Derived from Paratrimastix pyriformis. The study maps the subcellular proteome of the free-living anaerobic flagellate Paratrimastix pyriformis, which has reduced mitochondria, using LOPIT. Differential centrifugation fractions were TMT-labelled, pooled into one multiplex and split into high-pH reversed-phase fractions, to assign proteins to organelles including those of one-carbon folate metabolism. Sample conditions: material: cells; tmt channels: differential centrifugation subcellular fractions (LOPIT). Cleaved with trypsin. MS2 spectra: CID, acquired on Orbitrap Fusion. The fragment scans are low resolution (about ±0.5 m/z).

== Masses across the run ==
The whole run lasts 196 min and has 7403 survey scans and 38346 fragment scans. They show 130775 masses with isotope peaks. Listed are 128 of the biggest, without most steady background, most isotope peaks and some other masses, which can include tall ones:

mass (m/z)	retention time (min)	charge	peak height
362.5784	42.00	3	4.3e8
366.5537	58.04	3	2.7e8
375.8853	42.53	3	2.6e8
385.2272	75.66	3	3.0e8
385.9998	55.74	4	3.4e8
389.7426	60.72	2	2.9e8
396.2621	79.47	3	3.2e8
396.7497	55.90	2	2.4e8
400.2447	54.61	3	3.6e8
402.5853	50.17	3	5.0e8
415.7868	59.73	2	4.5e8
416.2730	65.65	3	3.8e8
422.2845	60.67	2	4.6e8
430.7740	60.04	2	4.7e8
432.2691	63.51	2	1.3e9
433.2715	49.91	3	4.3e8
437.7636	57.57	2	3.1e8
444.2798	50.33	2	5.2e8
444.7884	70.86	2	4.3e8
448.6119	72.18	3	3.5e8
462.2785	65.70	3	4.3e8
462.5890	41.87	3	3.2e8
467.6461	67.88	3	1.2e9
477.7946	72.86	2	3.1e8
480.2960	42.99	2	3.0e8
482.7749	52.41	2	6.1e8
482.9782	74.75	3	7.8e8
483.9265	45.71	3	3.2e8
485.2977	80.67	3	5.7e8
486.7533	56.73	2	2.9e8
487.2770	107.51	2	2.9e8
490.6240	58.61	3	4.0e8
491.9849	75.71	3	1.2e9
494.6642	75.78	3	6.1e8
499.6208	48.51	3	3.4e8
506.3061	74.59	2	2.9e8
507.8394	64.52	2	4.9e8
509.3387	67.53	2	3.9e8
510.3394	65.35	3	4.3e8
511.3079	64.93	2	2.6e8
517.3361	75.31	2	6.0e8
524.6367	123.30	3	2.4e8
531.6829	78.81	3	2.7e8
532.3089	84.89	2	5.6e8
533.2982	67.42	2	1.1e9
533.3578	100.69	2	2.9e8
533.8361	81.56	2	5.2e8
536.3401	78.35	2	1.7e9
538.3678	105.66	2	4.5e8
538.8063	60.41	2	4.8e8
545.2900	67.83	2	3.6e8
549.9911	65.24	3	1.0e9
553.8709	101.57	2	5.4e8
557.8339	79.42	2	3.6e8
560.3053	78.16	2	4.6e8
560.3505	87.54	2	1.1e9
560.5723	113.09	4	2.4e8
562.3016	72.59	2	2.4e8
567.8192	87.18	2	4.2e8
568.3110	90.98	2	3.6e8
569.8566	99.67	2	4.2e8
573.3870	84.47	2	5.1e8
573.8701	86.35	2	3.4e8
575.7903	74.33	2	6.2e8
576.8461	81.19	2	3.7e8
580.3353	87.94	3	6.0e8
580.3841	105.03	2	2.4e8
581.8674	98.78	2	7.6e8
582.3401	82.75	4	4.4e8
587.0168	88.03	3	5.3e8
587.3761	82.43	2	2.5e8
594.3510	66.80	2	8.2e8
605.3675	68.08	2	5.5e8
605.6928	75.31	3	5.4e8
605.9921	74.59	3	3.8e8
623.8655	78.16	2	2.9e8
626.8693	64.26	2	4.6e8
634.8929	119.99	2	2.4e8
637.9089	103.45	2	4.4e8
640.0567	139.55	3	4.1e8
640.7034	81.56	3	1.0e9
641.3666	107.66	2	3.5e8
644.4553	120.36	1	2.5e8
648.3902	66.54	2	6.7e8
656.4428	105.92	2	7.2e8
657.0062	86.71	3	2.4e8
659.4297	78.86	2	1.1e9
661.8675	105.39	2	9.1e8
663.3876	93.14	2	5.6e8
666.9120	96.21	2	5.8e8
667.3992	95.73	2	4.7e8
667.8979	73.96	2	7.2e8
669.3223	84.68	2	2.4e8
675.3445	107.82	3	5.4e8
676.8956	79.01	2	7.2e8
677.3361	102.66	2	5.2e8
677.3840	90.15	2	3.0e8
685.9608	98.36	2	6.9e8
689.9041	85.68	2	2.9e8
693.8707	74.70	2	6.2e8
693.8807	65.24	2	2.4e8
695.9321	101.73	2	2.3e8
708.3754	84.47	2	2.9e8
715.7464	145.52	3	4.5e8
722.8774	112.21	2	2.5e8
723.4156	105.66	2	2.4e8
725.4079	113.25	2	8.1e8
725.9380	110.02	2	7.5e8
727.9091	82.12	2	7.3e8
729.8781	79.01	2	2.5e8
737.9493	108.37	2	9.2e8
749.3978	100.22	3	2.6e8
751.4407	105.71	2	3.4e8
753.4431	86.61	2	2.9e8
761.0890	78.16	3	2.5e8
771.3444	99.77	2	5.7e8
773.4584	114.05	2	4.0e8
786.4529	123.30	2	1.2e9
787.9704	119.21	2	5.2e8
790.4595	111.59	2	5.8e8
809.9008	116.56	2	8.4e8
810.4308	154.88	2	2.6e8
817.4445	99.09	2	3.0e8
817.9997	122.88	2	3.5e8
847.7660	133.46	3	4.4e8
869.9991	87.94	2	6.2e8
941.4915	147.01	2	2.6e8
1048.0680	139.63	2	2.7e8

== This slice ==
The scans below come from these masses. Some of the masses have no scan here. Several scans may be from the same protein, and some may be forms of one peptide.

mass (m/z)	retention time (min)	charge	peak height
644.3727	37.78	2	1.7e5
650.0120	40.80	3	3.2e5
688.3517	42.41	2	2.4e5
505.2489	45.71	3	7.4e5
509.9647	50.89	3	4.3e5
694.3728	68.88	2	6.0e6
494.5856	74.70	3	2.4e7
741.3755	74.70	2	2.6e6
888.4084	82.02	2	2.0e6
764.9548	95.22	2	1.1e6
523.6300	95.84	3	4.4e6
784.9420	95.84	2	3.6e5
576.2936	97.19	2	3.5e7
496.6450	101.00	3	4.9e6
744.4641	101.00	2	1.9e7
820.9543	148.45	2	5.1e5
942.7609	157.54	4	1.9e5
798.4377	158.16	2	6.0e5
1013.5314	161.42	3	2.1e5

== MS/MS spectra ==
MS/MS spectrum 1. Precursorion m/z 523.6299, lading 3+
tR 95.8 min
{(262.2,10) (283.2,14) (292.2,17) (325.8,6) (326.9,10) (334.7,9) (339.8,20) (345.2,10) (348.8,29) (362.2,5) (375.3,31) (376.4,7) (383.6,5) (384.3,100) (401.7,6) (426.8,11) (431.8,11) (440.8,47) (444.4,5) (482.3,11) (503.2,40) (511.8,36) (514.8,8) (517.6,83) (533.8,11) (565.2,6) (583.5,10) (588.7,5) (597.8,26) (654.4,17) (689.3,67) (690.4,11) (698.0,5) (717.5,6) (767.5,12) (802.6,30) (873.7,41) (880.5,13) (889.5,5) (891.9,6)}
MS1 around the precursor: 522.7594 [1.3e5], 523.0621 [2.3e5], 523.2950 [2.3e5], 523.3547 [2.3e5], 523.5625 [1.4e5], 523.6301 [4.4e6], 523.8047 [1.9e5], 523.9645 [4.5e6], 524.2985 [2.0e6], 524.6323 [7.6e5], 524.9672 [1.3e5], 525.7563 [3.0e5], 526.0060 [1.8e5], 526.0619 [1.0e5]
Candidates, best first: {"(tmt)-DHTLALWQLSR": 0.99}
Ion assignments: {"y2": 262.2, "y3": 375.3, "y4": 503.2, "y5": 689.3, "y6": 802.6, "y6 2+": 401.7, "y7": 873.7, "b2": 482.3, "b3": 583.5, "b3 2+": 292.2, "b4 2+": 348.8, "b5": 767.5, "b5 2+": 384.3, "b6": 880.5, "b6 2+": 440.8, "b7 2+": 533.8, "b8 2+": 597.8, "b9 2+": 654.4, "b10 2+": 698.0, "b6-H2O 2+": 431.8, "b1 or y5 2+": 345.2, "p-H2O 3+": 517.6, "y3 iso1": 376.4, "y5 iso1": 690.4}

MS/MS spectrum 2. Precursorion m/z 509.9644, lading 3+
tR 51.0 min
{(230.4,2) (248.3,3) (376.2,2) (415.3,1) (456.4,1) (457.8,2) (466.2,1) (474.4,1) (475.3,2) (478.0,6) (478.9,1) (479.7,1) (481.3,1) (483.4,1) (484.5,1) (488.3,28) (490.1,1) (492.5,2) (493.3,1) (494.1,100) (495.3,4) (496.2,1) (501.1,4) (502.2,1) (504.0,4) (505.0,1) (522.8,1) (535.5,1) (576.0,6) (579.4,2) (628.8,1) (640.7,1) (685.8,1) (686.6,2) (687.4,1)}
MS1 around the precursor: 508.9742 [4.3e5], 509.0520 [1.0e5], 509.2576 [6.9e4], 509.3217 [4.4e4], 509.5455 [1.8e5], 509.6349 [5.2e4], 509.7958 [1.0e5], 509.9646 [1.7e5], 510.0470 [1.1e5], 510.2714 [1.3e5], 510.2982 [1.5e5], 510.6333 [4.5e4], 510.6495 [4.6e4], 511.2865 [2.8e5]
Candidates, best first: {"(tmt)-SRPGSAASTLVPR": 0.35}
Ion assignments: {"b10 2+": 579.4, "p-H2O 3+": 504.0}

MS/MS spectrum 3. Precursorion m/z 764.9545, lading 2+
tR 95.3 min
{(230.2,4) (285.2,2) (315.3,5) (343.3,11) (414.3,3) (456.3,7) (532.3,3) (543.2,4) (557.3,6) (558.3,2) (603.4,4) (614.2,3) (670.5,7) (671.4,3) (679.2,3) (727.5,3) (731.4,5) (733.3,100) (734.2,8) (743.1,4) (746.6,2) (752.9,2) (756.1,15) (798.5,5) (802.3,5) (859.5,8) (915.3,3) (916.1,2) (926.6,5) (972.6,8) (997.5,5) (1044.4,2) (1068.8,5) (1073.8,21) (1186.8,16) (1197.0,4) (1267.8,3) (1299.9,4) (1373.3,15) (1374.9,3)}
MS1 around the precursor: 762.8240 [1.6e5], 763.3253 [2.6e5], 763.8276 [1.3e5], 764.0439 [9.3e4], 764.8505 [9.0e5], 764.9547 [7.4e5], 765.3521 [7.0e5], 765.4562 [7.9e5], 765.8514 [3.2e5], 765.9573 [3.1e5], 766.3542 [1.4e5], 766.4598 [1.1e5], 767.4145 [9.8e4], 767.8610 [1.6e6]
Candidates, best first: {"(tmt)-LITLQQAAQASR": 0.99}
Ion assignments: {"y5": 532.3, "y6": 603.4, "y7": 731.4, "y8": 859.5, "y9": 972.6, "y10": 1073.8, "y11": 1186.8, "b1": 343.3, "b2": 456.3, "b3": 557.3, "b4": 670.5, "b5": 798.5, "b6": 926.6, "b8": 1068.8, "b10": 1267.8, "p-H2O 2+": 756.1, "b3 iso1": 558.3, "b4 iso1": 671.4}

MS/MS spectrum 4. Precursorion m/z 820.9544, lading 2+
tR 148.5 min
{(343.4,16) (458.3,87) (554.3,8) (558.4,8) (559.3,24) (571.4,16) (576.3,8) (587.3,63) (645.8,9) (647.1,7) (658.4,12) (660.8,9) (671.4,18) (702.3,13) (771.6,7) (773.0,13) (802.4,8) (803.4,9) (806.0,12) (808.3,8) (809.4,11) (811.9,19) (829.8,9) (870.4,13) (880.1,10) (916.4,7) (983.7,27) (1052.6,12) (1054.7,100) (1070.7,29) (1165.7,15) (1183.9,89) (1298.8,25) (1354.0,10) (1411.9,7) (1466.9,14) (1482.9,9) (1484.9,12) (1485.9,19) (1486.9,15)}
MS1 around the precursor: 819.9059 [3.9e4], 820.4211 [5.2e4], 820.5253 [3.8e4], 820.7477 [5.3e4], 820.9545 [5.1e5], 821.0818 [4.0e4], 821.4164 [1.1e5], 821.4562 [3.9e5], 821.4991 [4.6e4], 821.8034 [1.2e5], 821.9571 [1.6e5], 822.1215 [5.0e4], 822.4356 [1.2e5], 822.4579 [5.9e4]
Candidates, best first: {"(tmt)-LDEPWLSPWIR": 0.99}
Ion assignments: {"y4": 571.4, "y5": 658.4, "y6": 771.6, "y8": 1054.7, "y9": 1183.9, "y10": 1298.8, "b1": 343.4, "b2": 458.3, "b3": 587.3, "b5": 870.4, "b6": 983.7, "b7": 1070.7, "b9": 1354.0, "b10": 1466.9, "y4-NH3": 554.3, "y9-H2O": 1165.7, "b7-H2O": 1052.6, "a3": 559.3, "p-H2O 2+": 811.9}

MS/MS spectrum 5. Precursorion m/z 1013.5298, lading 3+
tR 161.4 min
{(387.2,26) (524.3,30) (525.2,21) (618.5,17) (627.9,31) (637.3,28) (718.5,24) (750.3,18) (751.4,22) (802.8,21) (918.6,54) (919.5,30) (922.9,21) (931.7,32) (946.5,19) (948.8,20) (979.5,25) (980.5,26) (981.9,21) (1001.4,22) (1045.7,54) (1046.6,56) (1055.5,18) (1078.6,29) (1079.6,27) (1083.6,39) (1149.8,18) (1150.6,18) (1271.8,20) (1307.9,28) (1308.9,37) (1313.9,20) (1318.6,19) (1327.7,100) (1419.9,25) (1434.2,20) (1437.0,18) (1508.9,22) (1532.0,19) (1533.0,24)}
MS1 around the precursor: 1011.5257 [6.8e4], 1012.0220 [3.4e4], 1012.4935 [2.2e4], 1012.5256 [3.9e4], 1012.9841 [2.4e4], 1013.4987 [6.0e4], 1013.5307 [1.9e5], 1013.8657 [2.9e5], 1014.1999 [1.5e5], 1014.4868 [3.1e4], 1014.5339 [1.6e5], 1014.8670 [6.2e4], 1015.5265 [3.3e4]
Candidates, best first: unknown

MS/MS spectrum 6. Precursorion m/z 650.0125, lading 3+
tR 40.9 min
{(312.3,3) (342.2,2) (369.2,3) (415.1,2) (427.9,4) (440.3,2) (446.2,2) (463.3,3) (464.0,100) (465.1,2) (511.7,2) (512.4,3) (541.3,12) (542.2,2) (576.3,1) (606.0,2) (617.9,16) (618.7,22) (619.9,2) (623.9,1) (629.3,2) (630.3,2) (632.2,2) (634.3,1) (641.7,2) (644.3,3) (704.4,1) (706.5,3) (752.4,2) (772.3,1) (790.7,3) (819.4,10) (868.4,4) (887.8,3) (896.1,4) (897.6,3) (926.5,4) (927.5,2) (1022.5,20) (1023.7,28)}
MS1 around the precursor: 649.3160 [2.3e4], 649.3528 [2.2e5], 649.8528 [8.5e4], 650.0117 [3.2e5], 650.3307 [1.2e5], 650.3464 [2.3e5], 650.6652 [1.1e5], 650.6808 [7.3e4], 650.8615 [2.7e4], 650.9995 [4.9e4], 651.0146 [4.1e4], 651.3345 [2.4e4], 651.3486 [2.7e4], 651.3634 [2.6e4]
Candidates, best first: {"(tmt)-RPAEGADPGAQQTAPPR": 0.99}
Ion assignments: {"y3": 369.2, "y5": 541.3, "y8": 868.4, "y9 2+": 463.3, "y10": 1022.5, "b7": 926.5, "b7 2+": 464.0, "b8 2+": 512.4, "b14 2+": 790.7, "y5 iso1": 542.2, "b7 iso1": 927.5}

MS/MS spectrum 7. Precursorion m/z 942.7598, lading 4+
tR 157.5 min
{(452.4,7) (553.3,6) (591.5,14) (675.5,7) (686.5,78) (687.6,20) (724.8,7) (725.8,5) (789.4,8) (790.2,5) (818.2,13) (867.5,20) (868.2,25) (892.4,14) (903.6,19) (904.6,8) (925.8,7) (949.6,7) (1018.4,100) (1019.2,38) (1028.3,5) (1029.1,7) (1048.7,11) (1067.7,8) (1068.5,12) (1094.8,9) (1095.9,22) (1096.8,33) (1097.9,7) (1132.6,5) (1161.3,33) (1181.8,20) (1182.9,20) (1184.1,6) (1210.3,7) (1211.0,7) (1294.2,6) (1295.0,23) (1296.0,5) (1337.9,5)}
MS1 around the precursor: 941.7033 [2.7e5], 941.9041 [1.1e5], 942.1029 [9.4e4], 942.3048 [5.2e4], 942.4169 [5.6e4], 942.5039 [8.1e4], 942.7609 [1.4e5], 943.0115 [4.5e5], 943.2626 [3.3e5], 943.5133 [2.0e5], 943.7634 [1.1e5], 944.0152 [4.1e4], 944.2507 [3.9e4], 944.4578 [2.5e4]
Candidates, best first: {"(tmt)-FPLVPPTLSPAVEGVPEVGETTITGM(ox)PTNSQK(tmt)": 0.90}
Ion assignments: {"y3": 591.5, "y6": 903.6, "y6 2+": 452.4, "y17 2+": 1018.4, "y18 2+": 1067.7, "y19 2+": 1095.9, "y21 2+": 1210.3, "y23 2+": 1294.2, "y24 2+": 1337.9, "b4": 686.5, "b8": 1094.8, "b9": 1181.8, "b11 2+": 675.5, "b14 2+ or y13-H2O 2+": 818.2, "b4 iso1": 687.6, "y6 iso1": 904.6}

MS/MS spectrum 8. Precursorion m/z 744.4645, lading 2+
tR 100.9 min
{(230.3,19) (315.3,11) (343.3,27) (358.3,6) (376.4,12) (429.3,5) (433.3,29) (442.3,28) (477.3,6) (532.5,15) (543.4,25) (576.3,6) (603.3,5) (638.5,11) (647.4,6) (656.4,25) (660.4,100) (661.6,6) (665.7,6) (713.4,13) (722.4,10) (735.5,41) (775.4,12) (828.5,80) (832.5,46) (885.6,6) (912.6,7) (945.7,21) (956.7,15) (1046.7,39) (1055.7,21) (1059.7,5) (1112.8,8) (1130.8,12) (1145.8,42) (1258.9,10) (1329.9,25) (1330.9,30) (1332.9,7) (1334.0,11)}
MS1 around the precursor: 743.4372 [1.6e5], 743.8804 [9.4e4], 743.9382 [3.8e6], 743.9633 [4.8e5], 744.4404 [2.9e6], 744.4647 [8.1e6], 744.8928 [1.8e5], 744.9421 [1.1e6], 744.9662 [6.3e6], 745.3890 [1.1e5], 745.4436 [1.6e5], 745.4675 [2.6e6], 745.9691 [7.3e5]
Candidates, best first: {"(tmt)-IVTLGDGAVGK(tmt)": 0.99}
Ion assignments: {"y1": 376.4, "y2": 433.3, "y3": 532.5, "y4": 603.3, "y5": 660.4, "y6": 775.4, "y7": 832.5, "y8": 945.7, "y9": 1046.7, "y10": 1145.8, "b1": 343.3, "b2": 442.3, "b3": 543.4, "b4": 656.4, "b5": 713.4, "b6": 828.5, "b7": 885.6, "b8": 956.7, "b9": 1055.7, "b10": 1112.8, "y1-H2O": 358.3, "b4-H2O": 638.5, "a1": 315.3, "p-H2O 2+": 735.5, "y5 iso1": 661.6}

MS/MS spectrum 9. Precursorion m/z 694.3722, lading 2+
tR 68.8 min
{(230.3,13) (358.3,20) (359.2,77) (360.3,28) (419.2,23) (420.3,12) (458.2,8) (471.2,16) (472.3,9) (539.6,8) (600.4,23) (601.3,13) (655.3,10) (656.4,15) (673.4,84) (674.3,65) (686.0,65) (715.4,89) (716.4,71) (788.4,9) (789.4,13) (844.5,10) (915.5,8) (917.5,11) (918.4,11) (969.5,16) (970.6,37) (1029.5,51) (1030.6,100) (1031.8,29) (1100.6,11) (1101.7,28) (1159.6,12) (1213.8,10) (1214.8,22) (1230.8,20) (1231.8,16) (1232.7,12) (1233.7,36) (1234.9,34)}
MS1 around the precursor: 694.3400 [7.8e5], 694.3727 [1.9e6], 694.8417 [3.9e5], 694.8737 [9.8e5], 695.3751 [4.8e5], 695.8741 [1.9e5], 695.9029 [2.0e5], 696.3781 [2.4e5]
Candidates, best first: {"(tmt)-QIQ(deam)DQADALR": 0.99}
Ion assignments: {"y3": 359.2, "y6": 673.4, "y7": 788.4, "y8": 917.5, "y9": 1030.6, "b1": 358.3, "b2": 471.2, "b3": 600.4, "b4": 715.4, "b7": 1029.5, "b8": 1100.6, "y6-NH3": 656.4, "y9 iso1": 1031.8}

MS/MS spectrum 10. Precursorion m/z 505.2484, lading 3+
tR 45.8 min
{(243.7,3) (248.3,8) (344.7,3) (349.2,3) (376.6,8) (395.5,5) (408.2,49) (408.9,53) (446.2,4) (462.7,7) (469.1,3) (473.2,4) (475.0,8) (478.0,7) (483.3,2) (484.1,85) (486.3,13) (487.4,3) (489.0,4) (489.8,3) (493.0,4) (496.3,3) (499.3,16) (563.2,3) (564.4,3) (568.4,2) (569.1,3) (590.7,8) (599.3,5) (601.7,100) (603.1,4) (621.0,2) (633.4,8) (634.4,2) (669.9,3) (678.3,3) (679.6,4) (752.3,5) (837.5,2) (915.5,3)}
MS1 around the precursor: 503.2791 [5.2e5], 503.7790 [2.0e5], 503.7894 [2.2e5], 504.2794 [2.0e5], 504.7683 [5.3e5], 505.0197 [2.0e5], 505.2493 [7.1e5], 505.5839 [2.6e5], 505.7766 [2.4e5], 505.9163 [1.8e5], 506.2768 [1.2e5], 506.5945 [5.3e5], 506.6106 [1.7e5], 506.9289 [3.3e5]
Candidates, best first: {"(tmt)-VM(ox)M(ox)EYIHSSR": 0.90}
Ion assignments: {"y3": 349.2, "y4": 486.3, "y5": 599.3, "y7 2+": 446.2, "b4": 752.3, "b5": 915.5, "p-H2O 3+": 499.3, "y4 iso1": 487.4}

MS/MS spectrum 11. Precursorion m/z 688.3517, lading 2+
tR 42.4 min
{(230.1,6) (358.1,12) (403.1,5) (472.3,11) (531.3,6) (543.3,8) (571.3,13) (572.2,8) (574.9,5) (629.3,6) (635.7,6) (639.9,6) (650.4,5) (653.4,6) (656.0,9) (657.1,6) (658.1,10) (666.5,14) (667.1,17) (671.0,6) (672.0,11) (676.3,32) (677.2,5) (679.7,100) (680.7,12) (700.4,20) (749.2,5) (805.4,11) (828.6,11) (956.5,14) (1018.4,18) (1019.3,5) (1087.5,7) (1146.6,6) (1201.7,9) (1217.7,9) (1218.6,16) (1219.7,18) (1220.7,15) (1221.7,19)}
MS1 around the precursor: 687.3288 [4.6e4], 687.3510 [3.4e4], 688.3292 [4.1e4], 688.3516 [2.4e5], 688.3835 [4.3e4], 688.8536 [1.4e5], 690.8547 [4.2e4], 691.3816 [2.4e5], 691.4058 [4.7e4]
Candidates, best first: {"(tmt)-QNVEQQMNR": 0.99}
Ion assignments: {"y5": 676.3, "y6": 805.4, "y8": 1018.4, "b1": 358.1, "b2": 472.3, "b3": 571.3, "b4": 700.4, "b5": 828.6, "b6": 956.5, "b7": 1087.5, "b8": 1201.7, "y4-NH3": 531.3, "a3": 543.3, "p-H2O 2+": 679.7, "y5 iso1": 677.2, "y8 iso1": 1019.3}

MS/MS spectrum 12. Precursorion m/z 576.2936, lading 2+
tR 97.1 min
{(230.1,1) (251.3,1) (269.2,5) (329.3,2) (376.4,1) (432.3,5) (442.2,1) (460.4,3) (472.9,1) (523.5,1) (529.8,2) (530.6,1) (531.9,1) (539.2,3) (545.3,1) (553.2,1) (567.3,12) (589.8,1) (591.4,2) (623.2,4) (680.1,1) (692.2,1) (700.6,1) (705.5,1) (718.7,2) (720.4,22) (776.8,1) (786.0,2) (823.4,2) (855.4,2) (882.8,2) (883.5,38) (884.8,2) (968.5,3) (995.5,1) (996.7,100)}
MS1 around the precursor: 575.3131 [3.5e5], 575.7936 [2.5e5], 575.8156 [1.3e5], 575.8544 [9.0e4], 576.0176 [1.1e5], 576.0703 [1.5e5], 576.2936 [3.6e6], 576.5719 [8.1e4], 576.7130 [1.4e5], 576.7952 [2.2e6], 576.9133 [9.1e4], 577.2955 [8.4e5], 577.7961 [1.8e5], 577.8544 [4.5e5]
Candidates, best first: {"(tmt)-VMMEYIH": 0.99}
Ion assignments: {"y2": 269.2, "y3": 432.3, "b1": 329.3, "b2": 460.4, "b3": 591.4, "b4": 720.4, "b5": 883.5, "b6": 996.7, "a6": 968.5, "p-H2O 2+": 567.3}

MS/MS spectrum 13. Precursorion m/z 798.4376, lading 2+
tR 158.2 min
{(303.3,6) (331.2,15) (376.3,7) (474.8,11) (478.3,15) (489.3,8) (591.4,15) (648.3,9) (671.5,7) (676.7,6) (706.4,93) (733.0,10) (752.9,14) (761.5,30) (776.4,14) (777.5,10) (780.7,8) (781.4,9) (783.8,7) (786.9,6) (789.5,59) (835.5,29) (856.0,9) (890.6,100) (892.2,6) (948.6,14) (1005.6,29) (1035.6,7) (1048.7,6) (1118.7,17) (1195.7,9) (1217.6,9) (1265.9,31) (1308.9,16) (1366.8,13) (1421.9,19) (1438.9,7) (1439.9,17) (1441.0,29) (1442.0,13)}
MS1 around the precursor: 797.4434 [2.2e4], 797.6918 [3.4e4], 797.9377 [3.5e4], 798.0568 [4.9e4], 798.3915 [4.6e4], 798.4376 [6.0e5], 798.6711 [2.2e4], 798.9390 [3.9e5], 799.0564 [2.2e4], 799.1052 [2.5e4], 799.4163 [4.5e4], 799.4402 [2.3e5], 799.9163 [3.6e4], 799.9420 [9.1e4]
Candidates, best first: {"(tmt)-TFLDELSC(cam)IIR": 0.99}
Ion assignments: {"y5": 648.3, "y6": 761.5, "y7": 890.6, "y8": 1005.6, "y9": 1118.7, "y10": 1265.9, "b1": 331.2, "b2": 478.3, "b3": 591.4, "b4": 706.4, "b5": 835.5, "b6": 948.6, "b7": 1035.6, "b8": 1195.7, "b9": 1308.9, "b10": 1421.9, "a1": 303.3, "p-H2O 2+": 789.5}

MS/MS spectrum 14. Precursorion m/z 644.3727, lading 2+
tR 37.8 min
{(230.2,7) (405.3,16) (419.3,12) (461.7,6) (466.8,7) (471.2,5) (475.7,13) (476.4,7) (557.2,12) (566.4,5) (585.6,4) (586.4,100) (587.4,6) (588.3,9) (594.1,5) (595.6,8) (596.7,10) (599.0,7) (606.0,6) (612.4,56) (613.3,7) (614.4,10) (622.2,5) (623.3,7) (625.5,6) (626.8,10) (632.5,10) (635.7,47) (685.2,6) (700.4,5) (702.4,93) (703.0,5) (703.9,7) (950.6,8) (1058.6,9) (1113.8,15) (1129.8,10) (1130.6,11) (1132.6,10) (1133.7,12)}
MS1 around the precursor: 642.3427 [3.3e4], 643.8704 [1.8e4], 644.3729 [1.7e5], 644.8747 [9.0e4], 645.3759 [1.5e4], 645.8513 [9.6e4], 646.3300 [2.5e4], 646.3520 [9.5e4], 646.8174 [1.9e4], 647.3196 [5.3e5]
Candidates, best first: {"K(tmt)LDNHLYR": 0.80}
Ion assignments: {"y4": 588.3, "y5": 702.4, "b2": 471.2, "b3": 586.4, "b4": 700.4, "b5 2+": 419.3, "b6": 950.6, "b7": 1113.8, "b7 2+": 557.2, "p-H2O 2+": 635.7, "b3 iso1": 587.4}

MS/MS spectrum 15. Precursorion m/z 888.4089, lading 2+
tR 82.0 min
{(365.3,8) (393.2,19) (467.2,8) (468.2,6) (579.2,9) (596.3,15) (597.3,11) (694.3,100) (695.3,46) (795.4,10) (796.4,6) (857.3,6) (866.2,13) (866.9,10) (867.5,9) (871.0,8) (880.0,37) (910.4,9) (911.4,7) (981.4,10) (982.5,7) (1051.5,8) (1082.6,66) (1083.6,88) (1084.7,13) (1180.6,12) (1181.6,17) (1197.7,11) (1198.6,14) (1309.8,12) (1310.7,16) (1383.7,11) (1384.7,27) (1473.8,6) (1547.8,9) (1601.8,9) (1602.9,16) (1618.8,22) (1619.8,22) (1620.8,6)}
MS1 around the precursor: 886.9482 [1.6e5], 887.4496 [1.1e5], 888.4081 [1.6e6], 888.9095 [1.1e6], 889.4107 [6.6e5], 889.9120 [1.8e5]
Candidates, best first: {"(tmt)-YWDTAGQEEYER": 0.99}
Ion assignments: {"y3": 467.2, "y4": 596.3, "y7": 910.4, "y8": 981.4, "y9": 1082.6, "y10": 1197.7, "y11": 1383.7, "b1": 393.2, "b3": 694.3, "b4": 795.4, "b5": 866.2, "b7": 1051.5, "b8": 1180.6, "b9": 1309.8, "b11": 1601.8, "a1": 365.3, "b2 or y4-NH3": 579.2, "b3 iso1": 695.3, "b4 iso1": 796.4, "y8 iso1": 982.5}

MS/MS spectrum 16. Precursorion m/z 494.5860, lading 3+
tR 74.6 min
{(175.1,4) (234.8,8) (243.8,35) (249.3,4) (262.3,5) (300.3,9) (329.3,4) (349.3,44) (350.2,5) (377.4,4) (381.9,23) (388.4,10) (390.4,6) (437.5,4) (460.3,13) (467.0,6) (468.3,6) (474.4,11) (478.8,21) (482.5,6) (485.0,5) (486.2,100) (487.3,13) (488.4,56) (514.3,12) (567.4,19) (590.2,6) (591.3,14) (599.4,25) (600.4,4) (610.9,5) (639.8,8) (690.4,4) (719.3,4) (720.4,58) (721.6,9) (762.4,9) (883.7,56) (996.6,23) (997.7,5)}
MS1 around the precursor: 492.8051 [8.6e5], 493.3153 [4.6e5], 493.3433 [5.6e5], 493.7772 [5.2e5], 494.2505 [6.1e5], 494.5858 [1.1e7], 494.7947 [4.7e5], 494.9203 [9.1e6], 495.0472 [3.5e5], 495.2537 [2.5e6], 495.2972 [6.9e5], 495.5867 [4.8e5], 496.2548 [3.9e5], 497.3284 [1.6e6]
Compared with scan 10, this peptide measures about 31.99 Da lighter. Shared peaks include scan 10's y3, y4 and y5. Shifted by that mass: scan 10's b4 to 720.4.
Candidates, best first: {"(tmt)-VMMEYIHSSR": 0.99}
Ion assignments: {"y1": 175.1, "y2": 262.3, "y3": 349.3, "y4": 486.2, "y4 2+": 243.8, "y5": 599.4, "y5 2+": 300.3, "y6": 762.4, "y6 2+": 381.9, "b1": 329.3, "b2": 460.3, "b3": 591.3, "b4": 720.4, "b6": 996.6, "b7 2+": 567.4, "b8 2+": 610.9, "y4-H2O": 468.3, "p-H2O 3+": 488.4, "y3 iso1": 350.2, "y4 iso1": 487.3, "y5 iso1": 600.4, "b4 iso1": 721.6, "b6 iso1": 997.7}

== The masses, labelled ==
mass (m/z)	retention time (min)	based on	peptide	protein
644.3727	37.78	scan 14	K(tmt)LDNHLYR (uncertain)	Ribosomal protein L19 (A0ABQ8U7J0), if the peptide is right
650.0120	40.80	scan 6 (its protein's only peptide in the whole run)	(tmt)-RPAEGADPGAQQTAPPR	Helicase ATP-binding domain-containing protein (A0ABQ8UIV7) (rests on one peptide)
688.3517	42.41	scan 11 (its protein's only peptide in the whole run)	(tmt)-QNVEQQMNR	Beta-catenin-interacting ICAT domain-containing protein (A0ABQ8UHH8) (rests on one peptide)
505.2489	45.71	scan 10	(tmt)-VM(ox)M(ox)EYIHSSR	Ribosomal protein L19 (A0ABQ8U7J0)
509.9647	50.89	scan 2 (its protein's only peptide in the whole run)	(tmt)-SRPGSAASTLVPR (only a guess)	Uncharacterized protein (A0ABQ8UVM2), if the peptide is right (rests on one peptide)
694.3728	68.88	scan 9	(tmt)-QIQ(deam)DQADALR	Ribosomal protein L19 (A0ABQ8U7J0)
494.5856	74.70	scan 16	(tmt)-VMMEYIHSSR	Ribosomal protein L19 (A0ABQ8U7J0)
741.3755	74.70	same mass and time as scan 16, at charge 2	(tmt)-VMMEYIHSSR	Ribosomal protein L19 (A0ABQ8U7J0)
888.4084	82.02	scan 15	(tmt)-YWDTAGQEEYER	Ras-related small GTPase (A0ABQ8UCN6)
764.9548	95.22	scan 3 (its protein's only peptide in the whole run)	(tmt)-LITLQQAAQASR	Prefoldin beta subunit (A0ABQ8UU05) (rests on one peptide)
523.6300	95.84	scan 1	(tmt)-DHTLALWQLSR	Ribosome biogenesis protein YTM1 (A0ABQ8UKU6)
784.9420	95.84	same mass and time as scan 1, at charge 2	(tmt)-DHTLALWQLSR	Ribosome biogenesis protein YTM1 (A0ABQ8UKU6)
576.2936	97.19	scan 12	(tmt)-VMMEYIH	Ribosomal protein L19 (A0ABQ8U7J0)
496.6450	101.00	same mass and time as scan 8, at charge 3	(tmt)-IVTLGDGAVGK(tmt)	Ras-related small GTPase (A0ABQ8UCN6)
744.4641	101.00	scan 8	(tmt)-IVTLGDGAVGK(tmt)	Ras-related small GTPase (A0ABQ8UCN6)
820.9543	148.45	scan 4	(tmt)-LDEPWLSPWIR	Terminal uridylyltransferase (A0ABQ8UF26)
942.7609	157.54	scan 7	(tmt)-FPLVPPTLSPAVEGVPEVGETTITGM(ox)PTNSQK(tmt)	Ribosome biogenesis protein YTM1 (A0ABQ8UKU6)
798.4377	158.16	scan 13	(tmt)-TFLDELSC(cam)IIR	Terminal uridylyltransferase (A0ABQ8UF26)
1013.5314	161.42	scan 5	unknown	-

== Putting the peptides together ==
- Scans 1 and 7: 2 peptides of Ribosome biogenesis protein YTM1 (PAPYR_5382, A0ABQ8UKU6). These scans cover residues 168-178 and 436-467 of its 510 residues.
- Scans 4 and 13: 2 peptides of Terminal uridylyltransferase (PAPYR_6564, A0ABQ8UF26). These scans cover residues 25-35 and 224-234 of its 589 residues.
- Scans 8 and 15: 2 peptides of Ras-related small GTPase (PAPYR_9381, A0ABQ8UCN6). These scans cover residues 9-19 and 58-69 of its 223 residues.
- Scans 9, 10, 12 and 16: 3 peptides of Ribosomal protein L19 (PAPYR_10548, A0ABQ8U7J0). These scans cover residues 2352-2361 and 2369-2378 of its 2408 residues. Scan 14 may belong here too.